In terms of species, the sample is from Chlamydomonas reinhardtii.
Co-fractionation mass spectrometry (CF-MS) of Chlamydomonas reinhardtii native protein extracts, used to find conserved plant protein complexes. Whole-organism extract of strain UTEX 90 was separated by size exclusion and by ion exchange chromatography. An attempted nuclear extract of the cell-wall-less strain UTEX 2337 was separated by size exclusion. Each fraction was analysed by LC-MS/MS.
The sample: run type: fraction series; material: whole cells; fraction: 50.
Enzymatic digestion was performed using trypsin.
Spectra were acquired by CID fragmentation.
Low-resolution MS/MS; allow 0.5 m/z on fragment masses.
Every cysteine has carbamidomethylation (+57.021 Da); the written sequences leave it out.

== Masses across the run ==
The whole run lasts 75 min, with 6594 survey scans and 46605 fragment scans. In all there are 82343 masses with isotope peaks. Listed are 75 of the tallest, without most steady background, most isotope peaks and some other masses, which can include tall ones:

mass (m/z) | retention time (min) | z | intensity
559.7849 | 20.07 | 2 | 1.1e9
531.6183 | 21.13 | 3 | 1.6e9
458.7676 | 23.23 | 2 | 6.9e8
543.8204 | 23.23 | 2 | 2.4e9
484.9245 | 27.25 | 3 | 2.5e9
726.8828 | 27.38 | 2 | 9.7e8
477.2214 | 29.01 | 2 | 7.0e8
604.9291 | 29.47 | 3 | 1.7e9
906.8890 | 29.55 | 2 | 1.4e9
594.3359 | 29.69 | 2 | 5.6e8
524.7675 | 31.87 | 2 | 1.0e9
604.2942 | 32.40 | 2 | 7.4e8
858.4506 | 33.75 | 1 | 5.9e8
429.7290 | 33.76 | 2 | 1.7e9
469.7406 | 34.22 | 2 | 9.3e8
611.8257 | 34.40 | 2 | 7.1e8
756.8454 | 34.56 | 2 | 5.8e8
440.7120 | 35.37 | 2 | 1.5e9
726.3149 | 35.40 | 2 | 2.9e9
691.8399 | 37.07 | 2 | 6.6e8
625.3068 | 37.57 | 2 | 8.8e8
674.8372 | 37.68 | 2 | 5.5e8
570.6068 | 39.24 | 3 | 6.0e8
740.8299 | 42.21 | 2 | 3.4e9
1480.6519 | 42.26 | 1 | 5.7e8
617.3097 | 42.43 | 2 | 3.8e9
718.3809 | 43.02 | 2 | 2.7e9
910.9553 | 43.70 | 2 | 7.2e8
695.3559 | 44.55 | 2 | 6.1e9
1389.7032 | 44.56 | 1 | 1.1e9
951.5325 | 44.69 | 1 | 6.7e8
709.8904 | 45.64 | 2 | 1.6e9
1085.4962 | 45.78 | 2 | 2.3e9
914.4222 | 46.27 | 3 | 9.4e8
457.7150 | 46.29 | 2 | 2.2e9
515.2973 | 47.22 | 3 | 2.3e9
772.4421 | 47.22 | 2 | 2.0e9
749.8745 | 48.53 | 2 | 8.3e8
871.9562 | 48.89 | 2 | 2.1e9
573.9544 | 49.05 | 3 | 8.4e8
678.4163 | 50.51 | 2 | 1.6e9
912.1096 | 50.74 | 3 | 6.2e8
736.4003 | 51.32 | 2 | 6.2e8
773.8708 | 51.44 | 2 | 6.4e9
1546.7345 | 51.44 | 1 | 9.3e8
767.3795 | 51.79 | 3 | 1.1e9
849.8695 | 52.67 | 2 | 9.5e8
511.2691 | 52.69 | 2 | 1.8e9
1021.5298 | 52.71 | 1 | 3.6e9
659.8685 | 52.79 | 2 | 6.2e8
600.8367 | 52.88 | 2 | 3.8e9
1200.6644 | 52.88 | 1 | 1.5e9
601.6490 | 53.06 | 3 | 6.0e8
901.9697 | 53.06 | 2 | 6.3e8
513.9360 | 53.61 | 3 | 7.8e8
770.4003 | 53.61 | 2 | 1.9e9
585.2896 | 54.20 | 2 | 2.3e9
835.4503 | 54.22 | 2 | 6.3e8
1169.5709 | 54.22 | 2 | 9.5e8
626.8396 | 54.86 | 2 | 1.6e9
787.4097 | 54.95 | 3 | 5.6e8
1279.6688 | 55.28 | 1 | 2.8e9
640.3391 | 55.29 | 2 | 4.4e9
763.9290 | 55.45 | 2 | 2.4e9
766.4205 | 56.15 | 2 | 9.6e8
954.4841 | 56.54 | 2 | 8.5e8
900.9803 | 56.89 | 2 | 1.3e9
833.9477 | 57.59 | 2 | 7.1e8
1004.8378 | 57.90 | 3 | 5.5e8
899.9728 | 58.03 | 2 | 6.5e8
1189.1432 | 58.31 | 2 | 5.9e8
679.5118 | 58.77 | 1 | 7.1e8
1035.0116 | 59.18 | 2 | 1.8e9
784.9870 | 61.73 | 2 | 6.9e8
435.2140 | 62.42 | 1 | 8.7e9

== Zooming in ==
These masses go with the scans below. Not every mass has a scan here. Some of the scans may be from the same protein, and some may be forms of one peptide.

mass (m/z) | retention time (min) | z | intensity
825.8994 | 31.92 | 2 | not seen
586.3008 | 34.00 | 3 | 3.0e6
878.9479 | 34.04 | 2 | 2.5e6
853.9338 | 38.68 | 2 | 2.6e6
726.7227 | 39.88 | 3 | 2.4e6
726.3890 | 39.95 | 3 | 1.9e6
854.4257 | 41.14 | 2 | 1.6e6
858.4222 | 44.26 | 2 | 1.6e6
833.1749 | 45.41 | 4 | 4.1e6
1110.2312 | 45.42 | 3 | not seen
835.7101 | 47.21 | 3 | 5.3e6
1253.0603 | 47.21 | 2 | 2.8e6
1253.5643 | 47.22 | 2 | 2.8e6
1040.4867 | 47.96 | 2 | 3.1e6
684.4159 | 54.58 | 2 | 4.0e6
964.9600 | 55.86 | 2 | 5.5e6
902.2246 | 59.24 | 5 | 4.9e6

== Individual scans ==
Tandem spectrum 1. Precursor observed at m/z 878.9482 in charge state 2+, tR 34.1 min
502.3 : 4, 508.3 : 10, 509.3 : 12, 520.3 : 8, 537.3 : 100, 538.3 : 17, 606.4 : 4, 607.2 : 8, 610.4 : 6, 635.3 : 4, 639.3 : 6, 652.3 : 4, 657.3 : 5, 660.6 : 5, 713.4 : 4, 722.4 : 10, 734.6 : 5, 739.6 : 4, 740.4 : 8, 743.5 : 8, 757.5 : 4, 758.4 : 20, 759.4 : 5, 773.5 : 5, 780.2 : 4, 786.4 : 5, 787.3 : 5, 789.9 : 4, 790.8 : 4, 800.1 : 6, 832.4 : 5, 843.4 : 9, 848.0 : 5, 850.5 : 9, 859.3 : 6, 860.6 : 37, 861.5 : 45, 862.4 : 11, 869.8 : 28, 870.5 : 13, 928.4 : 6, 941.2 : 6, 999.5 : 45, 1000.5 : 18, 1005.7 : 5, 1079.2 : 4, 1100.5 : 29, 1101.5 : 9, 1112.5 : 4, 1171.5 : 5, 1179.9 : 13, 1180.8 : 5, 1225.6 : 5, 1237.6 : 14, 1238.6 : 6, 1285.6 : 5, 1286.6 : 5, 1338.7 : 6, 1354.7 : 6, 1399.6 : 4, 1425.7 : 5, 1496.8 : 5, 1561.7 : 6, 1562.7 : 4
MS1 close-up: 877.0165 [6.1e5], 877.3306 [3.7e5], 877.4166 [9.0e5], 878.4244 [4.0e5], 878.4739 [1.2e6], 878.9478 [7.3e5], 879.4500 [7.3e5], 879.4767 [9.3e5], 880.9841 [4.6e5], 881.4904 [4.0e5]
Top hit: SAIFTHTPEQLEAANK
Reliability: secure
Runners-up: nothing close
Source protein: peptidylprolyl isomerase (CHLRE_01g012150v5, A0A2K3E5I4)
What each peak is:
502.3 : 4 b5-H2O, 508.3 : 10 unknown, 509.3 : 12 unknown, 520.3 : 8 b5, 537.3 : 100 unknown, 538.3 : 17 unknown, 606.4 : 4 unknown, 607.2 : 8 unknown, 610.4 : 6 unknown, 635.3 : 4 unknown, 639.3 : 6 b6-H2O, 652.3 : 4 unknown, 657.3 : 5 b6, 660.6 : 5 unknown, 713.4 : 4 unknown, 722.4 : 10 unknown, 734.6 : 5 unknown, 739.6 : 4 unknown, 740.4 : 8 b7-H2O, 743.5 : 8 y13++, 757.5 : 4 unknown, 758.4 : 20 b7, 759.4 : 5 b7 13C, 773.5 : 5 y7, 780.2 : 4 unknown, 786.4 : 5 unknown, 787.3 : 5 unknown, 789.9 : 4 unknown, 790.8 : 4 unknown, 800.1 : 6 unknown, 832.4 : 5 unknown, 843.4 : 9 unknown, 848.0 : 5 unknown, 850.5 : 9 unknown, 859.3 : 6 unknown, 860.6 : 37 unknown, 861.5 : 45 unknown, 862.4 : 11 unknown, 869.8 : 28 prec-H2O++, 870.5 : 13 unknown, 928.4 : 6 unknown, 941.2 : 6 unknown, 999.5 : 45 y9, 1000.5 : 18 y9 13C, 1005.7 : 5 unknown, 1079.2 : 4 unknown, 1100.5 : 29 y10, 1101.5 : 9 y10 13C, 1112.5 : 4 b10, 1171.5 : 5 unknown, 1179.9 : 13 unknown, 1180.8 : 5 unknown, 1225.6 : 5 b11, 1237.6 : 14 y11, 1238.6 : 6 y11 13C, 1285.6 : 5 unknown, 1286.6 : 5 unknown, 1338.7 : 6 y12, 1354.7 : 6 b12, 1399.6 : 4 unknown, 1425.7 : 5 b13, 1496.8 : 5 b14, 1561.7 : 6 unknown, 1562.7 : 4 unknown

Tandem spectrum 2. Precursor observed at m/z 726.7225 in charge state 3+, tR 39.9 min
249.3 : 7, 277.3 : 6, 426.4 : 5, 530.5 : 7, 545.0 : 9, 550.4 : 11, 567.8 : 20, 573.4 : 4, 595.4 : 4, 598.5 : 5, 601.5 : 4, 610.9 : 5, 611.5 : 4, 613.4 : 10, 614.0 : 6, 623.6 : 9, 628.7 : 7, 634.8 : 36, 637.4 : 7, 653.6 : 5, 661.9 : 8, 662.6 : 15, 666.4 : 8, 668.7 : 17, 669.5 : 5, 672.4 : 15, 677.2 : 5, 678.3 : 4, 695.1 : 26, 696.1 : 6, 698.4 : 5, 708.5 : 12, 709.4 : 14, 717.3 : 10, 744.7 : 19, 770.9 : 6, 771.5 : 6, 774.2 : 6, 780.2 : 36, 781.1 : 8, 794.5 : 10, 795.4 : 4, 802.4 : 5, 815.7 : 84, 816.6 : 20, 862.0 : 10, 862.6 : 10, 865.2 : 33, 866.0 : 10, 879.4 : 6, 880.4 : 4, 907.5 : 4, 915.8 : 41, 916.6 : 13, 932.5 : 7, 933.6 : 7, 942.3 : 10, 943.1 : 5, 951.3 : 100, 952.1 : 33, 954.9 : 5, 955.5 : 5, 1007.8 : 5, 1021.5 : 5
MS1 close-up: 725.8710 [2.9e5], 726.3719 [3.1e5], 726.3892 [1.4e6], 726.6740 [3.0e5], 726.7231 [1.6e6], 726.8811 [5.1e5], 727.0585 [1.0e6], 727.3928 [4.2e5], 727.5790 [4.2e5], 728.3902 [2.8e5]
Top hit: YLATVAAVYHRPPETFVSR selected as M+1
Reliability: secure
Runners-up: nothing close
Source protein: Beta-adaptin appendage C-terminal subdomain domain-containing protein (CHLRE_11g478156v5, A0A2K3D8H2)
What each peak is:
249.3 : 7 a2, 277.3 : 6 b2, 426.4 : 5 unknown, 530.5 : 7 unknown, 545.0 : 9 y9++, 550.4 : 11 unknown, 567.8 : 20 unknown, 573.4 : 4 unknown, 595.4 : 4 unknown, 598.5 : 5 unknown, 601.5 : 4 unknown, 610.9 : 5 unknown, 611.5 : 4 unknown, 613.4 : 10 y10++, 614.0 : 6 unknown, 623.6 : 9 b11++, 628.7 : 7 unknown, 634.8 : 36 y17+++, 637.4 : 7 unknown, 653.6 : 5 unknown, 661.9 : 8 unknown, 662.6 : 15 unknown, 666.4 : 8 unknown, 668.7 : 17 b18+++, 669.5 : 5 unknown, 672.4 : 15 unknown, 677.2 : 5 unknown, 678.3 : 4 unknown, 695.1 : 26 y11++, 696.1 : 6 unknown, 698.4 : 5 unknown, 708.5 : 12 unknown, 709.4 : 14 unknown, 717.3 : 10 unknown, 744.7 : 19 y12++, 770.9 : 6 unknown, 771.5 : 6 unknown, 774.2 : 6 unknown, 780.2 : 36 y13++, 781.1 : 8 unknown, 794.5 : 10 unknown, 795.4 : 4 unknown, 802.4 : 5 unknown, 815.7 : 84 y14++, 816.6 : 20 unknown, 862.0 : 10 unknown, 862.6 : 10 unknown, 865.2 : 33 y15++, 866.0 : 10 unknown, 879.4 : 6 unknown, 880.4 : 4 unknown, 907.5 : 4 unknown, 915.8 : 41 y16++, 916.6 : 13 unknown, 932.5 : 7 y8, 933.6 : 7 unknown, 942.3 : 10 unknown, 943.1 : 5 unknown, 951.3 : 100 y17++, 952.1 : 33 unknown, 954.9 : 5 unknown, 955.5 : 5 unknown, 1007.8 : 5 y18++, 1021.5 : 5 unknown

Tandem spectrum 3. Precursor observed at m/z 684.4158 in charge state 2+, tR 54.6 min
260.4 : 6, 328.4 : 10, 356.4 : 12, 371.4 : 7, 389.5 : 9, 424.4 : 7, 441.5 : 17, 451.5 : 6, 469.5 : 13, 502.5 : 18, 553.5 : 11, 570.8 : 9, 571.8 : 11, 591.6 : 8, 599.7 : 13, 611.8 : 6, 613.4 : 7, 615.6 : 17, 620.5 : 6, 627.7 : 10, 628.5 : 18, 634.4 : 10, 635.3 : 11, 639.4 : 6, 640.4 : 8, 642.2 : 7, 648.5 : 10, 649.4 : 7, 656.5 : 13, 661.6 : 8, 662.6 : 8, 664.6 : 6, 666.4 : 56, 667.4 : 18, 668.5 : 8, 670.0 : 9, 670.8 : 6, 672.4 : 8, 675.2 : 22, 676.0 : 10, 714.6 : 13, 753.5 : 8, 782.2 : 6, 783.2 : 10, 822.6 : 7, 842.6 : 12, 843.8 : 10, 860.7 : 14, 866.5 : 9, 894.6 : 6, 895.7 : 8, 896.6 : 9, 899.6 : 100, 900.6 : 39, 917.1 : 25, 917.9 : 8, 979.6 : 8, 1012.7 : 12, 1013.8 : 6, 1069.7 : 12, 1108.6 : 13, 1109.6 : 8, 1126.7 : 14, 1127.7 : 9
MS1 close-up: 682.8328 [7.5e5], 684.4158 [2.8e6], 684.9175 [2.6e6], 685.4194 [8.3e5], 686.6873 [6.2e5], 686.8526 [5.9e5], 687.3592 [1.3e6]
Top hit: IGAGGIGQVLLELK
Reliability: secure
Runners-up: nothing close
Source protein: Beta-adaptin appendage C-terminal subdomain domain-containing protein (CHLRE_11g478156v5, A0A2K3D8H2)
What each peak is:
260.4 : 6 y2, 328.4 : 10 a5, 356.4 : 12 b5, 371.4 : 7 y3-H2O, 389.5 : 9 y3, 424.4 : 7 unknown, 441.5 : 17 a6 or y8-H2O++, 451.5 : 6 b6-H2O, 469.5 : 13 b6, 502.5 : 18 y4, 553.5 : 11 unknown, 570.8 : 9 unknown, 571.8 : 11 unknown, 591.6 : 8 unknown, 599.7 : 13 y12++, 611.8 : 6 unknown, 613.4 : 7 unknown, 615.6 : 17 y5, 620.5 : 6 unknown, 627.7 : 10 unknown, 628.5 : 18 unknown, 634.4 : 10 unknown, 635.3 : 11 unknown, 639.4 : 6 unknown, 640.4 : 8 unknown, 642.2 : 7 unknown, 648.5 : 10 unknown, 649.4 : 7 unknown, 656.5 : 13 unknown, 661.6 : 8 unknown, 662.6 : 8 unknown, 664.6 : 6 unknown, 666.4 : 56 unknown, 667.4 : 18 unknown, 668.5 : 8 unknown, 670.0 : 9 unknown, 670.8 : 6 unknown, 672.4 : 8 unknown, 675.2 : 22 unknown, 676.0 : 10 unknown, 714.6 : 13 y6, 753.5 : 8 b9, 782.2 : 6 unknown, 783.2 : 10 unknown, 822.6 : 7 unknown, 842.6 : 12 y7, 843.8 : 10 unknown, 860.7 : 14 unknown, 866.5 : 9 b10, 894.6 : 6 unknown, 895.7 : 8 unknown, 896.6 : 9 unknown, 899.6 : 100 y8, 900.6 : 39 y8 13C, 917.1 : 25 unknown, 917.9 : 8 unknown, 979.6 : 8 b11, 1012.7 : 12 y9, 1013.8 : 6 y9 13C, 1069.7 : 12 y10, 1108.6 : 13 b12, 1109.6 : 8 unknown, 1126.7 : 14 y11, 1127.7 : 9 y11 13C

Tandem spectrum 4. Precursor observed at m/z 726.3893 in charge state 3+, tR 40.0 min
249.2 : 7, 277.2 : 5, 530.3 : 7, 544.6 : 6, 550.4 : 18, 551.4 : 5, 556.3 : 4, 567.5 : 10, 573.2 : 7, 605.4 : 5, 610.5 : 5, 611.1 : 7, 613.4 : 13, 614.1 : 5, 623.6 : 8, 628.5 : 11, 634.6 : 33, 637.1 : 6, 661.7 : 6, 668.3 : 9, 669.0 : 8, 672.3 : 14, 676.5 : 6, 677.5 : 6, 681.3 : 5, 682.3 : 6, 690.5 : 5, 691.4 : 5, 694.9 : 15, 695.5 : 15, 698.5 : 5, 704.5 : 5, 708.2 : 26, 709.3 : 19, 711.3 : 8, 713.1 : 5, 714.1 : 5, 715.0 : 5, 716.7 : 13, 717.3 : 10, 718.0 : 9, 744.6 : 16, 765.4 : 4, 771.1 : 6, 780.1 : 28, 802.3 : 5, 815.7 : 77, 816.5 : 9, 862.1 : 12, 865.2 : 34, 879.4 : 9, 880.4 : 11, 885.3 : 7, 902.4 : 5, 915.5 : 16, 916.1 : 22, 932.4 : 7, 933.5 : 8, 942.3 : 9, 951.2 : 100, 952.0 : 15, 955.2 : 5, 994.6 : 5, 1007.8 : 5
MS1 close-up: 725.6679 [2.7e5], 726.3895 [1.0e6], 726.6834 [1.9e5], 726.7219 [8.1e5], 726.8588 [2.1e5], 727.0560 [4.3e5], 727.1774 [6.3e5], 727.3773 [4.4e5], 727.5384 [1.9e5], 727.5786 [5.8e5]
Top hit: YLATVAAVYHRPPETFVSR
Reliability: secure
Runners-up: nothing close
Source protein: Beta-adaptin appendage C-terminal subdomain domain-containing protein (CHLRE_11g478156v5, A0A2K3D8H2)
What each peak is:
249.2 : 7 a2, 277.2 : 5 b2, 530.3 : 7 b5-H2O, 544.6 : 6 unknown, 550.4 : 18 unknown, 551.4 : 5 unknown, 556.3 : 4 unknown, 567.5 : 10 unknown, 573.2 : 7 unknown, 605.4 : 5 unknown, 610.5 : 5 unknown, 611.1 : 7 unknown, 613.4 : 13 y10++, 614.1 : 5 unknown, 623.6 : 8 b11++, 628.5 : 11 unknown, 634.6 : 33 y17+++, 637.1 : 6 unknown, 661.7 : 6 unknown, 668.3 : 9 unknown, 669.0 : 8 unknown, 672.3 : 14 unknown, 676.5 : 6 unknown, 677.5 : 6 unknown, 681.3 : 5 unknown, 682.3 : 6 unknown, 690.5 : 5 b7, 691.4 : 5 unknown, 694.9 : 15 y11++, 695.5 : 15 unknown, 698.5 : 5 unknown, 704.5 : 5 unknown, 708.2 : 26 unknown, 709.3 : 19 unknown, 711.3 : 8 unknown, 713.1 : 5 unknown, 714.1 : 5 unknown, 715.0 : 5 unknown, 716.7 : 13 unknown, 717.3 : 10 unknown, 718.0 : 9 unknown, 744.6 : 16 y12++, 765.4 : 4 unknown, 771.1 : 6 unknown, 780.1 : 28 y13++, 802.3 : 5 unknown, 815.7 : 77 y14++, 816.5 : 9 unknown, 862.1 : 12 unknown, 865.2 : 34 y15++, 879.4 : 9 unknown, 880.4 : 11 unknown, 885.3 : 7 unknown, 902.4 : 5 unknown, 915.5 : 16 y16++ or y8-NH3, 916.1 : 22 unknown, 932.4 : 7 y8, 933.5 : 8 unknown, 942.3 : 9 unknown, 951.2 : 100 y17++, 952.0 : 15 unknown, 955.2 : 5 unknown, 994.6 : 5 unknown, 1007.8 : 5 y18++

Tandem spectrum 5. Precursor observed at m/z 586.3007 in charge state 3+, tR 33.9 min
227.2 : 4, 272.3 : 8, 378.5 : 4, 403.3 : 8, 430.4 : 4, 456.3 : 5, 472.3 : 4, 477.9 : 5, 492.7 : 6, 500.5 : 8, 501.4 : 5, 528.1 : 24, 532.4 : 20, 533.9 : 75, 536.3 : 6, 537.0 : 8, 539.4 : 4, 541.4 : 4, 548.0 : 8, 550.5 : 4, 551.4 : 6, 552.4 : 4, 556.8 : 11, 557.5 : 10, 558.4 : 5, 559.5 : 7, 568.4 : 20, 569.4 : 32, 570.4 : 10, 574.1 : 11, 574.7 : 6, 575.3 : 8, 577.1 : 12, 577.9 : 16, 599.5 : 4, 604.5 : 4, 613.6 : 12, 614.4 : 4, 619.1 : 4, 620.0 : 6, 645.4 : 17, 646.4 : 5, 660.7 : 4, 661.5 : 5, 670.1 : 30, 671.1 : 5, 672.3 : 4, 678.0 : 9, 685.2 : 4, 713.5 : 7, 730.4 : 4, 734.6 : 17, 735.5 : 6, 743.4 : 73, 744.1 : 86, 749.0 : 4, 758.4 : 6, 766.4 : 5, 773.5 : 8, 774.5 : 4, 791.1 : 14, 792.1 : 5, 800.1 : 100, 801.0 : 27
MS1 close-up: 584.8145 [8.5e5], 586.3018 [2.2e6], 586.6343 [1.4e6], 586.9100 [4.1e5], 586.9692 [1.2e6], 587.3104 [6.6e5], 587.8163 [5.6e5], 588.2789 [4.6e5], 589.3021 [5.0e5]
Same neutral mass as scan 1, in a different charge state and at about the same time. Shared peaks include that scan's b7, y7 and y13++.
Top hit: SAIFTHTPEQLEAANK
Reliability: secure
Runners-up: nothing close
Source protein: peptidylprolyl isomerase (CHLRE_01g012150v5, A0A2K3E5I4)
What each peak is:
227.2 : 4 unknown, 272.3 : 8 b3, 378.5 : 4 unknown, 403.3 : 8 y4, 430.4 : 4 unknown, 456.3 : 5 unknown, 472.3 : 4 unknown, 477.9 : 5 unknown, 492.7 : 6 unknown, 500.5 : 8 y9++, 501.4 : 5 unknown, 528.1 : 24 unknown, 532.4 : 20 y5, 533.9 : 75 y14+++, 536.3 : 6 unknown, 537.0 : 8 unknown, 539.4 : 4 unknown, 541.4 : 4 unknown, 548.0 : 8 unknown, 550.5 : 4 unknown, 551.4 : 6 unknown, 552.4 : 4 unknown, 556.8 : 11 b10++, 557.5 : 10 unknown, 558.4 : 5 unknown, 559.5 : 7 unknown, 568.4 : 20 unknown, 569.4 : 32 unknown, 570.4 : 10 unknown, 574.1 : 11 unknown, 574.7 : 6 unknown, 575.3 : 8 unknown, 577.1 : 12 unknown, 577.9 : 16 unknown, 599.5 : 4 unknown, 604.5 : 4 unknown, 613.6 : 12 b11++, 614.4 : 4 unknown, 619.1 : 4 unknown, 620.0 : 6 unknown, 645.4 : 17 y6, 646.4 : 5 y6 13C, 660.7 : 4 unknown, 661.5 : 5 unknown, 670.1 : 30 y12++, 671.1 : 5 unknown, 672.3 : 4 unknown, 678.0 : 9 b12++, 685.2 : 4 unknown, 713.5 : 7 unknown, 730.4 : 4 unknown, 734.6 : 17 y13-H2O++, 735.5 : 6 unknown, 743.4 : 73 y13++, 744.1 : 86 unknown, 749.0 : 4 b14++, 758.4 : 6 b7, 766.4 : 5 unknown, 773.5 : 8 y7, 774.5 : 4 y7 13C, 791.1 : 14 y14-H2O++, 792.1 : 5 unknown, 800.1 : 100 y14++, 801.0 : 27 unknown

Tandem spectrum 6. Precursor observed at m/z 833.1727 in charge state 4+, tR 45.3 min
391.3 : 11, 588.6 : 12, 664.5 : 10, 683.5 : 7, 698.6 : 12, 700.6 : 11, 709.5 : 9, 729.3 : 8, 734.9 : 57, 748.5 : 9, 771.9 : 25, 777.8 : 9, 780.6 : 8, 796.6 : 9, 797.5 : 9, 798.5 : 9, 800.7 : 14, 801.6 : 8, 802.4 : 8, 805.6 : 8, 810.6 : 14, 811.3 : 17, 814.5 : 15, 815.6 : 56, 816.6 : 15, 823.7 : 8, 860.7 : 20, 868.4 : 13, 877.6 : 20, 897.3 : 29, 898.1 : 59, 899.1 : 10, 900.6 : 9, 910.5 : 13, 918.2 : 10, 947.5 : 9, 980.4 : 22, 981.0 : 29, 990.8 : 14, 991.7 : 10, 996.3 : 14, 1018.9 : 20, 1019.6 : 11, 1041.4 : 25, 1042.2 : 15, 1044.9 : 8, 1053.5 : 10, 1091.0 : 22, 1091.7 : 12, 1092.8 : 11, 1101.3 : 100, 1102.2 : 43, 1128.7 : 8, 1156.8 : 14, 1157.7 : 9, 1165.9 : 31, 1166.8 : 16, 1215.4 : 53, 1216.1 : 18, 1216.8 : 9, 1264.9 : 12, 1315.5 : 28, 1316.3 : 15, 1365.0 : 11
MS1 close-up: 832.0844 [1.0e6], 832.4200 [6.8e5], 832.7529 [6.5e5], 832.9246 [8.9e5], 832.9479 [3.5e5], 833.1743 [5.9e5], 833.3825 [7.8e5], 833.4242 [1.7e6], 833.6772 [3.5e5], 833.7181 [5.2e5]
Top hit: FKDPIVTVVEPINN[+0.9840]YHSAEPYHQQYLAR
Reliability: outside chance
Runners-up: FKDPIVTVVEPIN[+0.9840]NYHSAEPYHQQYLAR (outside chance); FKDPIVTVVEPINNYHSAEPYHQ[+0.9840]QYLAR (outside chance); FKDPIVTVVEPINNYHSAEPYHQQ[+0.9840]YLAR (outside chance)
Source protein: peptidylprolyl isomerase (CHLRE_01g012150v5, A0A2K3E5I4), if the peptide is right
What each peak is for the leading candidate:
391.3 : 11 b3, 588.6 : 12 y14+++ or y9++, 664.5 : 10 unknown, 683.5 : 7 b6-NH3, 698.6 : 12 unknown, 700.6 : 11 b6, 709.5 : 9 unknown, 729.3 : 8 unknown, 734.9 : 57 y18+++, 748.5 : 9 unknown, 771.9 : 25 unknown, 777.8 : 9 unknown, 780.6 : 8 unknown, 796.6 : 9 unknown, 797.5 : 9 unknown, 798.5 : 9 unknown, 800.7 : 14 unknown, 801.6 : 8 unknown, 802.4 : 8 unknown, 805.6 : 8 unknown, 810.6 : 14 unknown, 811.3 : 17 unknown, 814.5 : 15 unknown, 815.6 : 56 unknown, 816.6 : 15 unknown, 823.7 : 8 unknown, 860.7 : 20 unknown, 868.4 : 13 unknown, 877.6 : 20 y22+++, 897.3 : 29 unknown, 898.1 : 59 unknown, 899.1 : 10 unknown, 900.6 : 9 b8, 910.5 : 13 unknown, 918.2 : 10 unknown, 947.5 : 9 unknown, 980.4 : 22 unknown, 981.0 : 29 unknown, 990.8 : 14 unknown, 991.7 : 10 unknown, 996.3 : 14 unknown, 1018.9 : 20 unknown, 1019.6 : 11 unknown, 1041.4 : 25 unknown, 1042.2 : 15 unknown, 1044.9 : 8 unknown, 1053.5 : 10 unknown, 1091.0 : 22 unknown, 1091.7 : 12 unknown, 1092.8 : 11 unknown, 1101.3 : 100 y18++, 1102.2 : 43 unknown, 1128.7 : 8 b10, 1156.8 : 14 unknown, 1157.7 : 9 unknown, 1165.9 : 31 y19++, 1166.8 : 16 unknown, 1215.4 : 53 y20++, 1216.1 : 18 unknown, 1216.8 : 9 unknown, 1264.9 : 12 unknown, 1315.5 : 28 unknown, 1316.3 : 15 unknown, 1365.0 : 11 unknown

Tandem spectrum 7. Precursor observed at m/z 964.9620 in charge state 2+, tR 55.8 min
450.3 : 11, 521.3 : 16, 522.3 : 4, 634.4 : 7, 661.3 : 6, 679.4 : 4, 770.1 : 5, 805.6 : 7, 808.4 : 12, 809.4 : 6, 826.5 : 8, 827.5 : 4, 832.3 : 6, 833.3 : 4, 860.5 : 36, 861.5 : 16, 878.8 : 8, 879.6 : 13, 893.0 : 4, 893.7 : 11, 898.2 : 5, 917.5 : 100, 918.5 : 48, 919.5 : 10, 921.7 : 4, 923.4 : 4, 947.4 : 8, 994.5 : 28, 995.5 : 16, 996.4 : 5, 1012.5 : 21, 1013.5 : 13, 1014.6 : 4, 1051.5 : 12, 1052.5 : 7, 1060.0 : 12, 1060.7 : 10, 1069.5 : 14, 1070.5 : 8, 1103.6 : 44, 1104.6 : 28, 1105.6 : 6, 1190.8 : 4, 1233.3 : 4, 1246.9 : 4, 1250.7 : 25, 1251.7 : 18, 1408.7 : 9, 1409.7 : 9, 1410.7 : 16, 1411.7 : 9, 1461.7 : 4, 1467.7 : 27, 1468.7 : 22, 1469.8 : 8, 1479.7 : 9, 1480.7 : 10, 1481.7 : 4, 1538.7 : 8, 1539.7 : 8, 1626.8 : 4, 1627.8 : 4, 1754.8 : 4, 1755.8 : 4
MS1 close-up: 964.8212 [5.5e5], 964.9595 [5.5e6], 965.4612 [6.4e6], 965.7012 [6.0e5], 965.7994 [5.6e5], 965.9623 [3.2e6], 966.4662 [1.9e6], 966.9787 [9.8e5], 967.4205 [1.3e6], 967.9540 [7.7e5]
Top hit: ATFAAGCFWGPELAFQR
Reliability: secure
Runners-up: nothing close
Source protein: peptidylprolyl isomerase (CHLRE_01g012150v5, A0A2K3E5I4)
What each peak is:
450.3 : 11 y3, 521.3 : 16 y4, 522.3 : 4 y4 13C, 634.4 : 7 y5, 661.3 : 6 b7-H2O, 679.4 : 4 b7, 770.1 : 5 y13++, 805.6 : 7 y14++, 808.4 : 12 b8-H2O, 809.4 : 6 unknown, 826.5 : 8 b8, 827.5 : 4 b8 13C, 832.3 : 6 unknown, 833.3 : 4 unknown, 860.5 : 36 y7, 861.5 : 16 y7 13C, 878.8 : 8 unknown, 879.6 : 13 unknown, 893.0 : 4 unknown, 893.7 : 11 unknown, 898.2 : 5 unknown, 917.5 : 100 y8, 918.5 : 48 y8 13C, 919.5 : 10 unknown, 921.7 : 4 unknown, 923.4 : 4 unknown, 947.4 : 8 unknown, 994.5 : 28 b9-H2O, 995.5 : 16 b9-H2O 13C, 996.4 : 5 unknown, 1012.5 : 21 b9, 1013.5 : 13 b9 13C, 1014.6 : 4 unknown, 1051.5 : 12 b10-H2O, 1052.5 : 7 b10-H2O 13C, 1060.0 : 12 unknown, 1060.7 : 10 unknown, 1069.5 : 14 b10, 1070.5 : 8 b10 13C, 1103.6 : 44 y9, 1104.6 : 28 y9 13C, 1105.6 : 6 unknown, 1190.8 : 4 unknown, 1233.3 : 4 unknown, 1246.9 : 4 unknown, 1250.7 : 25 y10, 1251.7 : 18 y10 13C, 1408.7 : 9 b13, 1409.7 : 9 b13 13C, 1410.7 : 16 y11, 1411.7 : 9 y11 13C, 1461.7 : 4 b14-H2O, 1467.7 : 27 y12, 1468.7 : 22 y12 13C, 1469.8 : 8 unknown, 1479.7 : 9 b14, 1480.7 : 10 b14 13C, 1481.7 : 4 unknown, 1538.7 : 8 y13, 1539.7 : 8 y13 13C, 1626.8 : 4 b15, 1627.8 : 4 b15 13C, 1754.8 : 4 b16, 1755.8 : 4 b16 13C

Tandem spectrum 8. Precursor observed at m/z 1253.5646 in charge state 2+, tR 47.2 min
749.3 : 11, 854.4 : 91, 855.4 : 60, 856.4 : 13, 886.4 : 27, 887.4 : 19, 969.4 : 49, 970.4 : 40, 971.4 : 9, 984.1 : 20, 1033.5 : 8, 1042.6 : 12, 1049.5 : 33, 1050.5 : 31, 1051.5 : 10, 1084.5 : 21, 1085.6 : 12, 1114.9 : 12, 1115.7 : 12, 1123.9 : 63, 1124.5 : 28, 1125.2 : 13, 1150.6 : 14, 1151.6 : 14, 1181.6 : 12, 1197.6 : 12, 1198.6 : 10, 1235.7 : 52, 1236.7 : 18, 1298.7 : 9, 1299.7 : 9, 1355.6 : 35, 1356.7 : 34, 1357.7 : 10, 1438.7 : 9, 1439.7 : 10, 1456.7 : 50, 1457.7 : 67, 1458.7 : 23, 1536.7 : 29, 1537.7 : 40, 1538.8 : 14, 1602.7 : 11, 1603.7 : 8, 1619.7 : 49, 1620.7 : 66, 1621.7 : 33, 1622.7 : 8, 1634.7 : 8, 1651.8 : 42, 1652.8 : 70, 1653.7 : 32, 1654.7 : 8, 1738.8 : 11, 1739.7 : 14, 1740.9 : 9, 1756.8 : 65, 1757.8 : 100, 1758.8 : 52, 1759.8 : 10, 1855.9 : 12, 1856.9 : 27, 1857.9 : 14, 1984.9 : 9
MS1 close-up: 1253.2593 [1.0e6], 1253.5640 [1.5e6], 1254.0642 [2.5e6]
Top hit: SGDYVQVHYTGTLDDGSVFDSSR selected as M+1
Reliability: probable
Runners-up: nothing close
Source protein: peptidylprolyl isomerase (CHLRE_01g012150v5, A0A2K3E5I4)
What each peak is:
749.3 : 11 b7, 854.4 : 91 y8, 855.4 : 60 y8 13C, 856.4 : 13 unknown, 886.4 : 27 b8, 887.4 : 19 b8 13C, 969.4 : 49 y9, 970.4 : 40 unknown, 971.4 : 9 unknown, 984.1 : 20 unknown, 1033.5 : 8 unknown, 1042.6 : 12 unknown, 1049.5 : 33 b9, 1050.5 : 31 unknown, 1051.5 : 10 unknown, 1084.5 : 21 y10, 1085.6 : 12 y10 13C, 1114.9 : 12 unknown, 1115.7 : 12 unknown, 1123.9 : 63 y20++, 1124.5 : 28 unknown, 1125.2 : 13 unknown, 1150.6 : 14 b10, 1151.6 : 14 unknown, 1181.6 : 12 unknown, 1197.6 : 12 y11, 1198.6 : 10 y11 13C, 1235.7 : 52 unknown, 1236.7 : 18 unknown, 1298.7 : 9 y12, 1299.7 : 9 y12 13C, 1355.6 : 35 y13, 1356.7 : 34 y13 13C, 1357.7 : 10 unknown, 1438.7 : 9 y14-H2O, 1439.7 : 10 y14-NH3, 1456.7 : 50 y14, 1457.7 : 67 unknown, 1458.7 : 23 unknown, 1536.7 : 29 b14, 1537.7 : 40 unknown, 1538.8 : 14 unknown, 1602.7 : 11 y15-NH3, 1603.7 : 8 y15-NH3 13C, 1619.7 : 49 y15, 1620.7 : 66 unknown, 1621.7 : 33 unknown, 1622.7 : 8 unknown, 1634.7 : 8 b15-NH3, 1651.8 : 42 b15, 1652.8 : 70 unknown, 1653.7 : 32 unknown, 1654.7 : 8 unknown, 1738.8 : 11 y16-H2O, 1739.7 : 14 y16-NH3, 1740.9 : 9 y16-NH3 13C, 1756.8 : 65 y16, 1757.8 : 100 unknown, 1758.8 : 52 unknown, 1759.8 : 10 unknown, 1855.9 : 12 y17, 1856.9 : 27 unknown, 1857.9 : 14 unknown, 1984.9 : 9 unknown

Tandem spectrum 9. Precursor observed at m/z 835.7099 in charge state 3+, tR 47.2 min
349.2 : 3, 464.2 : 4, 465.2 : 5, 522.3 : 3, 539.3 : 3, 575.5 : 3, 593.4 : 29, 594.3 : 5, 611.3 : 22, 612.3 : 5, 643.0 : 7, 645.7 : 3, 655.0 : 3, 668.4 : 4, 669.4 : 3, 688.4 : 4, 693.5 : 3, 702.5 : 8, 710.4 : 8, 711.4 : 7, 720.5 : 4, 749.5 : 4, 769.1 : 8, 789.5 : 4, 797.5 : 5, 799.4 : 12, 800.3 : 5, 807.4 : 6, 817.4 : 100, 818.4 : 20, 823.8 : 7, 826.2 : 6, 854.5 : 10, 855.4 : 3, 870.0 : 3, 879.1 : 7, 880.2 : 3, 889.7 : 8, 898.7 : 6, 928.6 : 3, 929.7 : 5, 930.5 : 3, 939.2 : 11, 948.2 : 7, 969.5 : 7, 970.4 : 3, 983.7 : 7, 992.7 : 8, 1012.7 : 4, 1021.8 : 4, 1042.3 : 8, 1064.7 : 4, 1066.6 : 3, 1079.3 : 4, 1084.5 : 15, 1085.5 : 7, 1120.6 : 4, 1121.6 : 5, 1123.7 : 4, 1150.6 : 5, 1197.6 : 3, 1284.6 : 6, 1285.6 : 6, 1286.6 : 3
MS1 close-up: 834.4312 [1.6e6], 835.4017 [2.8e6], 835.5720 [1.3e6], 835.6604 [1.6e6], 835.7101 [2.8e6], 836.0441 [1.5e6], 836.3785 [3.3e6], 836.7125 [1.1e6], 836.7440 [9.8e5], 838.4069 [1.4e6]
Top hit: SGDYVQVHYTGTLDDGSVFDSSR
Reliability: secure
Runners-up: nothing close
Source protein: peptidylprolyl isomerase (CHLRE_01g012150v5, A0A2K3E5I4)
What each peak is:
349.2 : 3 y3, 464.2 : 4 y4, 465.2 : 5 unknown, 522.3 : 3 b5, 539.3 : 3 unknown, 575.5 : 3 unknown, 593.4 : 29 y5-H2O, 594.3 : 5 unknown, 611.3 : 22 y5, 612.3 : 5 y5 13C, 643.0 : 7 unknown, 645.7 : 3 unknown, 655.0 : 3 b12++, 668.4 : 4 unknown, 669.4 : 3 unknown, 688.4 : 4 unknown, 693.5 : 3 unknown, 702.5 : 8 b13-H2O++, 710.4 : 8 y6, 711.4 : 7 unknown, 720.5 : 4 unknown, 749.5 : 4 b7, 769.1 : 8 b14++, 789.5 : 4 unknown, 797.5 : 5 y7, 799.4 : 12 unknown, 800.3 : 5 unknown, 807.4 : 6 unknown, 817.4 : 100 b15-H2O++, 818.4 : 20 unknown, 823.8 : 7 unknown, 826.2 : 6 unknown, 854.5 : 10 y8, 855.4 : 3 y8 13C, 870.0 : 3 unknown, 879.1 : 7 y16++, 880.2 : 3 unknown, 889.7 : 8 b17-H2O++, 898.7 : 6 unknown, 928.6 : 3 y17++, 929.7 : 5 unknown, 930.5 : 3 unknown, 939.2 : 11 b18-H2O++, 948.2 : 7 unknown, 969.5 : 7 y9, 970.4 : 3 y9 13C, 983.7 : 7 unknown, 992.7 : 8 unknown, 1012.7 : 4 unknown, 1021.8 : 4 unknown, 1042.3 : 8 unknown, 1064.7 : 4 unknown, 1066.6 : 3 y10-H2O, 1079.3 : 4 unknown, 1084.5 : 15 y10, 1085.5 : 7 y10 13C, 1120.6 : 4 unknown, 1121.6 : 5 unknown, 1123.7 : 4 y20++, 1150.6 : 5 b10, 1197.6 : 3 y11, 1284.6 : 6 unknown, 1285.6 : 6 unknown, 1286.6 : 3 unknown

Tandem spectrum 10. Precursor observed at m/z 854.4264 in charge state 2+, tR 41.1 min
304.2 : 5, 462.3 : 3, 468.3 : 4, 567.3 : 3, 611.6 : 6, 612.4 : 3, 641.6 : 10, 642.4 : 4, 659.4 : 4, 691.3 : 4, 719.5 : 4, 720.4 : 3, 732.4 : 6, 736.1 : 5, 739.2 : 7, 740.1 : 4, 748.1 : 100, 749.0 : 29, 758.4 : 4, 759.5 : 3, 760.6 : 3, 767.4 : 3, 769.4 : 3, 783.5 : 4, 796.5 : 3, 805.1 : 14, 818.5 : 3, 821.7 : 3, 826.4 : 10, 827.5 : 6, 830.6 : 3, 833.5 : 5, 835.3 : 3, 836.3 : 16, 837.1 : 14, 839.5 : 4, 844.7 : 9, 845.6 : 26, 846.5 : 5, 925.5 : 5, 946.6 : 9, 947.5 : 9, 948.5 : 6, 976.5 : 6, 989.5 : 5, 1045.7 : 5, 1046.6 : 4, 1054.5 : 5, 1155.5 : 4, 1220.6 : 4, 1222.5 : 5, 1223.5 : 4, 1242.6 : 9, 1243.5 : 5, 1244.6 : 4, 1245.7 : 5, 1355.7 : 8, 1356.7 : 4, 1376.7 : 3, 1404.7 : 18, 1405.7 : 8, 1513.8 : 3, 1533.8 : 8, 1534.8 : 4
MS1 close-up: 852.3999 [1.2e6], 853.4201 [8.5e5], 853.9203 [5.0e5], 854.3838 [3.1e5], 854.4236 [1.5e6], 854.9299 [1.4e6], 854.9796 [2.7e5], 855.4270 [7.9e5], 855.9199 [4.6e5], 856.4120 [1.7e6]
Top hit: VPGVLSTEVGYSN[+0.9840]GEAK
Reliability: favoured
Runners-up: nothing close
Source protein: peptidylprolyl isomerase (CHLRE_01g012150v5, A0A2K3E5I4), if the peptide is right
What each peak is:
304.2 : 5 unknown, 462.3 : 3 unknown, 468.3 : 4 unknown, 567.3 : 3 unknown, 611.6 : 6 unknown, 612.4 : 3 unknown, 641.6 : 10 unknown, 642.4 : 4 unknown, 659.4 : 4 unknown, 691.3 : 4 unknown, 719.5 : 4 unknown, 720.4 : 3 unknown, 732.4 : 6 unknown, 736.1 : 5 unknown, 739.2 : 7 unknown, 740.1 : 4 unknown, 748.1 : 100 unknown, 749.0 : 29 unknown, 758.4 : 4 unknown, 759.5 : 3 unknown, 760.6 : 3 unknown, 767.4 : 3 unknown, 769.4 : 3 y7, 783.5 : 4 b8, 796.5 : 3 unknown, 805.1 : 14 y16++, 818.5 : 3 unknown, 821.7 : 3 unknown, 826.4 : 10 y8, 827.5 : 6 y8 13C, 830.6 : 3 unknown, 833.5 : 5 unknown, 835.3 : 3 unknown, 836.3 : 16 unknown, 837.1 : 14 unknown, 839.5 : 4 unknown, 844.7 : 9 unknown, 845.6 : 26 prec-H2O++, 846.5 : 5 unknown, 925.5 : 5 y9, 946.6 : 9 unknown, 947.5 : 9 unknown, 948.5 : 6 unknown, 976.5 : 6 unknown, 989.5 : 5 unknown, 1045.7 : 5 unknown, 1046.6 : 4 unknown, 1054.5 : 5 y10, 1155.5 : 4 y11, 1220.6 : 4 unknown, 1222.5 : 5 unknown, 1223.5 : 4 unknown, 1242.6 : 9 y12, 1243.5 : 5 y12 13C, 1244.6 : 4 unknown, 1245.7 : 5 unknown, 1355.7 : 8 y13, 1356.7 : 4 y13 13C, 1376.7 : 3 unknown, 1404.7 : 18 unknown, 1405.7 : 8 unknown, 1513.8 : 3 unknown, 1533.8 : 8 a16, 1534.8 : 4 unknown

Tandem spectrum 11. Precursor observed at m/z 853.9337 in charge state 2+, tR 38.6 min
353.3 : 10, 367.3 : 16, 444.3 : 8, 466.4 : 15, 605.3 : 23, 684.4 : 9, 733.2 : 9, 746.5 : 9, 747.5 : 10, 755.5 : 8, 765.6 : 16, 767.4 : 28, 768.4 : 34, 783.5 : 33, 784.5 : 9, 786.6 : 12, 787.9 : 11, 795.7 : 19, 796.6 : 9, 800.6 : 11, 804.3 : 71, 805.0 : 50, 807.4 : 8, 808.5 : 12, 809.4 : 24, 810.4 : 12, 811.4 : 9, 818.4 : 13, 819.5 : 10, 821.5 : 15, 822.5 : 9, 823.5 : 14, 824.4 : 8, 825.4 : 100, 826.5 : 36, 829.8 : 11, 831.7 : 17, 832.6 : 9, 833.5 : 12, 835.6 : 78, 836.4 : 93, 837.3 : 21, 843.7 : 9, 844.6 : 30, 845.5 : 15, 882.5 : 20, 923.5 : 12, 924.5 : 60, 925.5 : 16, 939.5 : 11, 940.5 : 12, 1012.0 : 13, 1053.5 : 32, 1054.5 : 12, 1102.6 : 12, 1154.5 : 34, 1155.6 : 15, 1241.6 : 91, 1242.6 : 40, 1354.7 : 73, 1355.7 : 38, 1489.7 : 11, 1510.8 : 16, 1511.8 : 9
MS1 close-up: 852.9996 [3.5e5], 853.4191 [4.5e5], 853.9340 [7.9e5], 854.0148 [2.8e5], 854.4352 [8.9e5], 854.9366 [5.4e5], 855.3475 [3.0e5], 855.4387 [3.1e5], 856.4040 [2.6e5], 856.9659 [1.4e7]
Top hit: VPGVLSTEVGYSNGEAK
Reliability: secure
Runners-up: nothing close
Source protein: peptidylprolyl isomerase (CHLRE_01g012150v5, A0A2K3E5I4)
What each peak is:
353.3 : 10 b4, 367.3 : 16 unknown, 444.3 : 8 unknown, 466.4 : 15 b5, 605.3 : 23 y6, 684.4 : 9 unknown, 733.2 : 9 unknown, 746.5 : 9 unknown, 747.5 : 10 unknown, 755.5 : 8 a8, 765.6 : 16 unknown, 767.4 : 28 unknown, 768.4 : 34 y7, 783.5 : 33 b8, 784.5 : 9 b8 13C, 786.6 : 12 unknown, 787.9 : 11 unknown, 795.7 : 19 unknown, 796.6 : 9 unknown, 800.6 : 11 unknown, 804.3 : 71 y16++, 805.0 : 50 unknown, 807.4 : 8 y8-H2O, 808.5 : 12 unknown, 809.4 : 24 unknown, 810.4 : 12 unknown, 811.4 : 9 unknown, 818.4 : 13 unknown, 819.5 : 10 unknown, 821.5 : 15 unknown, 822.5 : 9 unknown, 823.5 : 14 unknown, 824.4 : 8 unknown, 825.4 : 100 y8, 826.5 : 36 y8 13C, 829.8 : 11 unknown, 831.7 : 17 unknown, 832.6 : 9 unknown, 833.5 : 12 unknown, 835.6 : 78 unknown, 836.4 : 93 unknown, 837.3 : 21 unknown, 843.7 : 9 unknown, 844.6 : 30 prec-H2O++, 845.5 : 15 unknown, 882.5 : 20 b9, 923.5 : 12 unknown, 924.5 : 60 y9, 925.5 : 16 y9 13C, 939.5 : 11 b10, 940.5 : 12 unknown, 1012.0 : 13 unknown, 1053.5 : 32 y10, 1054.5 : 12 y10 13C, 1102.6 : 12 b11, 1154.5 : 34 y11, 1155.6 : 15 y11 13C, 1241.6 : 91 y12, 1242.6 : 40 y12 13C, 1354.7 : 73 y13, 1355.7 : 38 y13 13C, 1489.7 : 11 b15, 1510.8 : 16 y15, 1511.8 : 9 y15 13C

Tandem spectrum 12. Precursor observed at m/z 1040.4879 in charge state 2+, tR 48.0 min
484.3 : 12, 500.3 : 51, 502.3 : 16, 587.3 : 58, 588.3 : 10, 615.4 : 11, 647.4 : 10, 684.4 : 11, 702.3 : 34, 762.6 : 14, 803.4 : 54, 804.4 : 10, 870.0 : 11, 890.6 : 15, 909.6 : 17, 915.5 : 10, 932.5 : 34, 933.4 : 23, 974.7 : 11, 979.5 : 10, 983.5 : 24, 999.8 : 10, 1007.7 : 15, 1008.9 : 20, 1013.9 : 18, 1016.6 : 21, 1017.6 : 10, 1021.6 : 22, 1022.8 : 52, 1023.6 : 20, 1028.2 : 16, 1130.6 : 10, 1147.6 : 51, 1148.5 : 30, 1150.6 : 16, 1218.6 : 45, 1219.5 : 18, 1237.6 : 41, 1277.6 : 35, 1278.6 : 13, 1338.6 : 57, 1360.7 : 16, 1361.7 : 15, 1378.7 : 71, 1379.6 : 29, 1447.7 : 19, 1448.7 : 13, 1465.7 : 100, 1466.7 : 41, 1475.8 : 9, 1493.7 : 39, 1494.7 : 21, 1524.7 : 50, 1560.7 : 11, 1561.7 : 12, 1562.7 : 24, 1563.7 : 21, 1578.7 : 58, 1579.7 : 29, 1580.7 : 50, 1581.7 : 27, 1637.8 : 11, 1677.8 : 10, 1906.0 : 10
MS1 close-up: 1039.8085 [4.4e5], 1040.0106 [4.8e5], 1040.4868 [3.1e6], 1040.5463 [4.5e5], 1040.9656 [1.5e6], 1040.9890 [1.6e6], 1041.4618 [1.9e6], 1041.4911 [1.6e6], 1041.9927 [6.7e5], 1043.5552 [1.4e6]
Top hit: MISAVLSCATNETDSPDLR
Reliability: secure
Runners-up: nothing close
Source protein: Beta-adaptin appendage C-terminal subdomain domain-containing protein (CHLRE_11g478156v5, A0A2K3D8H2)
What each peak is:
484.3 : 12 b5-H2O, 500.3 : 51 y4, 502.3 : 16 b5, 587.3 : 58 y5, 588.3 : 10 y5 13C, 615.4 : 11 b6, 647.4 : 10 unknown, 684.4 : 11 b7-H2O or y6-H2O, 702.3 : 34 y6, 762.6 : 14 unknown, 803.4 : 54 y7, 804.4 : 10 y7 13C, 870.0 : 11 unknown, 890.6 : 15 unknown, 909.6 : 17 y17-H2O++, 915.5 : 10 b9-H2O or y8-NH3, 932.5 : 34 y8, 933.4 : 23 unknown, 974.7 : 11 unknown, 979.5 : 10 unknown, 983.5 : 24 unknown, 999.8 : 10 unknown, 1007.7 : 15 unknown, 1008.9 : 20 unknown, 1013.9 : 18 unknown, 1016.6 : 21 b10-H2O, 1017.6 : 10 b10-H2O 13C, 1021.6 : 22 unknown, 1022.8 : 52 unknown, 1023.6 : 20 unknown, 1028.2 : 16 unknown, 1130.6 : 10 b11-H2O, 1147.6 : 51 y10, 1148.5 : 30 unknown, 1150.6 : 16 unknown, 1218.6 : 45 y11, 1219.5 : 18 y11 13C, 1237.6 : 41 unknown, 1277.6 : 35 b12, 1278.6 : 13 b12 13C, 1338.6 : 57 unknown, 1360.7 : 16 b13-H2O, 1361.7 : 15 b13-H2O 13C, 1378.7 : 71 y12, 1379.6 : 29 y12 13C, 1447.7 : 19 y13-H2O, 1448.7 : 13 y13-H2O 13C, 1465.7 : 100 y13, 1466.7 : 41 y13 13C, 1475.8 : 9 b14-H2O, 1493.7 : 39 b14, 1494.7 : 21 b14 13C, 1524.7 : 50 unknown, 1560.7 : 11 y14-H2O, 1561.7 : 12 y14-NH3, 1562.7 : 24 b15-H2O, 1563.7 : 21 unknown, 1578.7 : 58 y14, 1579.7 : 29 y14 13C, 1580.7 : 50 b15, 1581.7 : 27 b15 13C, 1637.8 : 11 unknown, 1677.8 : 10 y15 or b16, 1906.0 : 10 b18

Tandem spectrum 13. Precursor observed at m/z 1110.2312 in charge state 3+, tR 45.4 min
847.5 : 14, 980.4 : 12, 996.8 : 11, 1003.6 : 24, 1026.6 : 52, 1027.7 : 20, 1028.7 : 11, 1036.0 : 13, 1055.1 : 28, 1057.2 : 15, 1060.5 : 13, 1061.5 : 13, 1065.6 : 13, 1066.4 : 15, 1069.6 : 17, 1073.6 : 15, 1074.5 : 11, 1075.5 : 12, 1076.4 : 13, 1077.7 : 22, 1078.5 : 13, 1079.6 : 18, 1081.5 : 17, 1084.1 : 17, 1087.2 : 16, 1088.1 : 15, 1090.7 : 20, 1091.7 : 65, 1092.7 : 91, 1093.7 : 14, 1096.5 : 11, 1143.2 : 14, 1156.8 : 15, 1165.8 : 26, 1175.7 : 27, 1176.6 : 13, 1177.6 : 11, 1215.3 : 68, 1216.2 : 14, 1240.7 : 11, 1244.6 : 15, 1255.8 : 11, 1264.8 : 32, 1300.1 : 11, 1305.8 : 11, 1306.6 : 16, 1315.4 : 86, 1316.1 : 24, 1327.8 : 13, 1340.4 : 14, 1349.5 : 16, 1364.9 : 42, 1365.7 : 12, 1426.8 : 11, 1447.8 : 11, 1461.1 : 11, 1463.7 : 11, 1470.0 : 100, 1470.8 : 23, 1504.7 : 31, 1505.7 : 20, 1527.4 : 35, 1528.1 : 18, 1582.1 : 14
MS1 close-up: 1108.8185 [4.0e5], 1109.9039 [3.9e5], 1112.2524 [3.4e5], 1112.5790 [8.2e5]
Top hit: FKDPIVTVVEPINNYHSAEPYHQQYLAR
Reliability: probable
Runners-up: nothing close
Source protein: peptidylprolyl isomerase (CHLRE_01g012150v5, A0A2K3E5I4)
What each peak is:
847.5 : 14 unknown, 980.4 : 12 unknown, 996.8 : 11 unknown, 1003.6 : 24 unknown, 1026.6 : 52 unknown, 1027.7 : 20 unknown, 1028.7 : 11 unknown, 1036.0 : 13 unknown, 1055.1 : 28 unknown, 1057.2 : 15 unknown, 1060.5 : 13 y8-H2O, 1061.5 : 13 unknown, 1065.6 : 13 unknown, 1066.4 : 15 unknown, 1069.6 : 17 unknown, 1073.6 : 15 unknown, 1074.5 : 11 unknown, 1075.5 : 12 unknown, 1076.4 : 13 unknown, 1077.7 : 22 b19++, 1078.5 : 13 unknown, 1079.6 : 18 unknown, 1081.5 : 17 unknown, 1084.1 : 17 unknown, 1087.2 : 16 unknown, 1088.1 : 15 unknown, 1090.7 : 20 unknown, 1091.7 : 65 unknown, 1092.7 : 91 unknown, 1093.7 : 14 unknown, 1096.5 : 11 unknown, 1143.2 : 14 unknown, 1156.8 : 15 unknown, 1165.8 : 26 y19++, 1175.7 : 27 y9, 1176.6 : 13 y9 13C, 1177.6 : 11 unknown, 1215.3 : 68 y20++, 1216.2 : 14 unknown, 1240.7 : 11 unknown, 1244.6 : 15 unknown, 1255.8 : 11 unknown, 1264.8 : 32 y21++, 1300.1 : 11 unknown, 1305.8 : 11 unknown, 1306.6 : 16 unknown, 1315.4 : 86 y22++, 1316.1 : 24 unknown, 1327.8 : 13 unknown, 1340.4 : 14 b23++, 1349.5 : 16 unknown, 1364.9 : 42 y23++, 1365.7 : 12 unknown, 1426.8 : 11 unknown, 1447.8 : 11 unknown, 1461.1 : 11 unknown, 1463.7 : 11 unknown, 1470.0 : 100 y25++, 1470.8 : 23 unknown, 1504.7 : 31 unknown, 1505.7 : 20 unknown, 1527.4 : 35 y26++, 1528.1 : 18 unknown, 1582.1 : 14 unknown

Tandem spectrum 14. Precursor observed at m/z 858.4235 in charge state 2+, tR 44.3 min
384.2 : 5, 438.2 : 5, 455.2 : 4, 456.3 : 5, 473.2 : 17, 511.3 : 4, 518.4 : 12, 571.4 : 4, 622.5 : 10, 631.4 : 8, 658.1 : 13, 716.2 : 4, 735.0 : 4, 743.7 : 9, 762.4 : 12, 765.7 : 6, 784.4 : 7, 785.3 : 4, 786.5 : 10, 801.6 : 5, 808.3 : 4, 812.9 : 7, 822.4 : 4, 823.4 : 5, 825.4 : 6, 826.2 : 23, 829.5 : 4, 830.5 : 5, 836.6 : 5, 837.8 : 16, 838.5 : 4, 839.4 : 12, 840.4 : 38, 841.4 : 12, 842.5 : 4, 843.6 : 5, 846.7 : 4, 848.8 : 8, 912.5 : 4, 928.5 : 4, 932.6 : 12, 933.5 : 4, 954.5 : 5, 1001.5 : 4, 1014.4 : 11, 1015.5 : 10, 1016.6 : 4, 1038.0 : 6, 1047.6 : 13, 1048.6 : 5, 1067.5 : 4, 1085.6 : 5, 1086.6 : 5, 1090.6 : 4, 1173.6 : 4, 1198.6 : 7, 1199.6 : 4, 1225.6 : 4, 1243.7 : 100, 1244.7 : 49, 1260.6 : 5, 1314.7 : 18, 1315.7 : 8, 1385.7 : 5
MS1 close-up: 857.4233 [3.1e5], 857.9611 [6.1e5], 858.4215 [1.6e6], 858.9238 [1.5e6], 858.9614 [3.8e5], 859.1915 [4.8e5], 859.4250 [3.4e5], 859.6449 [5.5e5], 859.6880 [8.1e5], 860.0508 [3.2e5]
Top hit: NDTAAPVDGLMIQTNR
Reliability: secure
Runners-up: nothing close
Source protein: Beta-adaptin appendage C-terminal subdomain domain-containing protein (CHLRE_11g478156v5, A0A2K3D8H2)
What each peak is:
384.2 : 5 b4-H2O, 438.2 : 5 unknown, 455.2 : 4 b5-H2O, 456.3 : 5 b5-NH3, 473.2 : 17 b5, 511.3 : 4 unknown, 518.4 : 12 y4, 571.4 : 4 unknown, 622.5 : 10 y11++, 631.4 : 8 y5, 658.1 : 13 y12++, 716.2 : 4 unknown, 735.0 : 4 unknown, 743.7 : 9 unknown, 762.4 : 12 y6, 765.7 : 6 unknown, 784.4 : 7 b8, 785.3 : 4 b8 13C, 786.5 : 10 unknown, 801.6 : 5 unknown, 808.3 : 4 unknown, 812.9 : 7 unknown, 822.4 : 4 unknown, 823.4 : 5 b9-H2O, 825.4 : 6 unknown, 826.2 : 23 unknown, 829.5 : 4 unknown, 830.5 : 5 unknown, 836.6 : 5 unknown, 837.8 : 16 unknown, 838.5 : 4 unknown, 839.4 : 12 unknown, 840.4 : 38 unknown, 841.4 : 12 unknown, 842.5 : 4 unknown, 843.6 : 5 unknown, 846.7 : 4 unknown, 848.8 : 8 unknown, 912.5 : 4 unknown, 928.5 : 4 unknown, 932.6 : 12 y8, 933.5 : 4 y8 13C, 954.5 : 5 b10, 1001.5 : 4 unknown, 1014.4 : 11 unknown, 1015.5 : 10 unknown, 1016.6 : 4 unknown, 1038.0 : 6 unknown, 1047.6 : 13 y9, 1048.6 : 5 y9 13C, 1067.5 : 4 b11-H2O, 1085.6 : 5 b11, 1086.6 : 5 unknown, 1090.6 : 4 unknown, 1173.6 : 4 unknown, 1198.6 : 7 b12, 1199.6 : 4 b12 13C, 1225.6 : 4 y11-H2O, 1243.7 : 100 y11, 1244.7 : 49 y11 13C, 1260.6 : 5 unknown, 1314.7 : 18 y12, 1315.7 : 8 y12 13C, 1385.7 : 5 y13

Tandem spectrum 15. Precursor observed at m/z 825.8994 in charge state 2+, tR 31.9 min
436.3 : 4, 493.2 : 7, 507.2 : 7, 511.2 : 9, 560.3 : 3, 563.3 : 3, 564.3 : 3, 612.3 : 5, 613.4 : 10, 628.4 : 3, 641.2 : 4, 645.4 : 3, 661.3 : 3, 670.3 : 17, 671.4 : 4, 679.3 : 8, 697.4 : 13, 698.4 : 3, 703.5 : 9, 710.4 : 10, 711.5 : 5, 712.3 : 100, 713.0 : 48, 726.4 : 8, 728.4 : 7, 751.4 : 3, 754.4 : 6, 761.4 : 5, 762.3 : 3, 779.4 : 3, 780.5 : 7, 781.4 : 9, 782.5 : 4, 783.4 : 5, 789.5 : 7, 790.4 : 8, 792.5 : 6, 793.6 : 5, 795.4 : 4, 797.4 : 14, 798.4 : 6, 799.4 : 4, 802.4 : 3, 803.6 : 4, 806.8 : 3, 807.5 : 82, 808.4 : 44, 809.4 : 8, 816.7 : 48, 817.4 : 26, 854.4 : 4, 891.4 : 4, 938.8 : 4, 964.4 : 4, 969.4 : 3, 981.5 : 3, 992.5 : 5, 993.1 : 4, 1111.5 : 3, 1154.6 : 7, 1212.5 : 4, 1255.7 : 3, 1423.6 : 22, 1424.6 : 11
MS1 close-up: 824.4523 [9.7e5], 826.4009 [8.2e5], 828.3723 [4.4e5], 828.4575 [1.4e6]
Top hit: QVPATGQDAIYATCR
Reliability: secure
Runners-up: nothing close
Source protein: Beta-adaptin appendage C-terminal subdomain domain-containing protein (CHLRE_11g478156v5, A0A2K3D8H2)
What each peak is:
436.3 : 4 y3, 493.2 : 7 unknown, 507.2 : 7 y4, 511.2 : 9 unknown, 560.3 : 3 unknown, 563.3 : 3 unknown, 564.3 : 3 unknown, 612.3 : 5 unknown, 613.4 : 10 unknown, 628.4 : 3 y11++, 641.2 : 4 unknown, 645.4 : 3 unknown, 661.3 : 3 unknown, 670.3 : 17 y5, 671.4 : 4 y5 13C, 679.3 : 8 unknown, 697.4 : 13 unknown, 698.4 : 3 unknown, 703.5 : 9 y13-H2O++, 710.4 : 10 unknown, 711.5 : 5 unknown, 712.3 : 100 y13++, 713.0 : 48 unknown, 726.4 : 8 unknown, 728.4 : 7 unknown, 751.4 : 3 unknown, 754.4 : 6 unknown, 761.4 : 5 unknown, 762.3 : 3 unknown, 779.4 : 3 b8-H2O, 780.5 : 7 b8-NH3, 781.4 : 9 unknown, 782.5 : 4 unknown, 783.4 : 5 y6, 789.5 : 7 unknown, 790.4 : 8 unknown, 792.5 : 6 unknown, 793.6 : 5 unknown, 795.4 : 4 unknown, 797.4 : 14 b8, 798.4 : 6 b8 13C, 799.4 : 4 unknown, 802.4 : 3 unknown, 803.6 : 4 unknown, 806.8 : 3 unknown, 807.5 : 82 unknown, 808.4 : 44 unknown, 809.4 : 8 unknown, 816.7 : 48 prec-H2O++, 817.4 : 26 unknown, 854.4 : 4 y7, 891.4 : 4 unknown, 938.8 : 4 unknown, 964.4 : 4 b10-NH3, 969.4 : 3 y8, 981.5 : 3 b10, 992.5 : 5 unknown, 993.1 : 4 unknown, 1111.5 : 3 unknown, 1154.6 : 7 y10, 1212.5 : 4 unknown, 1255.7 : 3 y11, 1423.6 : 22 y13, 1424.6 : 11 y13 13C

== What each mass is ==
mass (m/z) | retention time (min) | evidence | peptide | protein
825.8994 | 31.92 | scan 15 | QVPATGQDAIYATCR | Beta-adaptin appendage C-terminal subdomain domain-containing protein (A0A2K3D8H2)
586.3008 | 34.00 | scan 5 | SAIFTHTPEQLEAANK | peptidylprolyl isomerase (A0A2K3E5I4)
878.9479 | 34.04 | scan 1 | SAIFTHTPEQLEAANK | peptidylprolyl isomerase (A0A2K3E5I4)
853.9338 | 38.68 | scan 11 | VPGVLSTEVGYSNGEAK | peptidylprolyl isomerase (A0A2K3E5I4)
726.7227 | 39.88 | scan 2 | YLATVAAVYHRPPETFVSR selected as M+1 | Beta-adaptin appendage C-terminal subdomain domain-containing protein (A0A2K3D8H2)
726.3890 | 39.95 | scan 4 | YLATVAAVYHRPPETFVSR | Beta-adaptin appendage C-terminal subdomain domain-containing protein (A0A2K3D8H2)
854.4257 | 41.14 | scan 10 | VPGVLSTEVGYSN[+0.9840]GEAK (uncertain) | peptidylprolyl isomerase (A0A2K3E5I4), if the peptide is right
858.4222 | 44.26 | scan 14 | NDTAAPVDGLMIQTNR | Beta-adaptin appendage C-terminal subdomain domain-containing protein (A0A2K3D8H2)
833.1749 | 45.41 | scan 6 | FKDPIVTVVEPINN[+0.9840]YHSAEPYHQQYLAR (only a guess) | peptidylprolyl isomerase (A0A2K3E5I4), if the peptide is right
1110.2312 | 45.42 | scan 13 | FKDPIVTVVEPINNYHSAEPYHQQYLAR | peptidylprolyl isomerase (A0A2K3E5I4)
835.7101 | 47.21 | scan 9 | SGDYVQVHYTGTLDDGSVFDSSR | peptidylprolyl isomerase (A0A2K3E5I4)
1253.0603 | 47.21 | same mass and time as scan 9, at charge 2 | SGDYVQVHYTGTLDDGSVFDSSR | peptidylprolyl isomerase (A0A2K3E5I4)
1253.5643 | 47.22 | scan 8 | SGDYVQVHYTGTLDDGSVFDSSR selected as M+1 | peptidylprolyl isomerase (A0A2K3E5I4)
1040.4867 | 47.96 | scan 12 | MISAVLSCATNETDSPDLR | Beta-adaptin appendage C-terminal subdomain domain-containing protein (A0A2K3D8H2)
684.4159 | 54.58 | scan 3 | IGAGGIGQVLLELK | Beta-adaptin appendage C-terminal subdomain domain-containing protein (A0A2K3D8H2)
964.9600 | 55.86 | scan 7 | ATFAAGCFWGPELAFQR | peptidylprolyl isomerase (A0A2K3E5I4)
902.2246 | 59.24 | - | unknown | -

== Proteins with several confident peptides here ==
- Scans 1, 5, 7, 8, 9, 11 and 13: 5 peptides of peptidylprolyl isomerase (CHLRE_01g012150v5, A0A2K3E5I4). These scans cover residues 35-57, 173-206, 264-279 and 288-315 of its 337 residues. Scans 6 and 10 may belong here too.
- Scans 2, 3, 4, 12, 14 and 15: 5 peptides of Beta-adaptin appendage C-terminal subdomain domain-containing protein (CHLRE_11g478156v5, A0A2K3D8H2). These scans cover residues 401-419, 466-484, 656-671 and 796-824 of its 859 residues.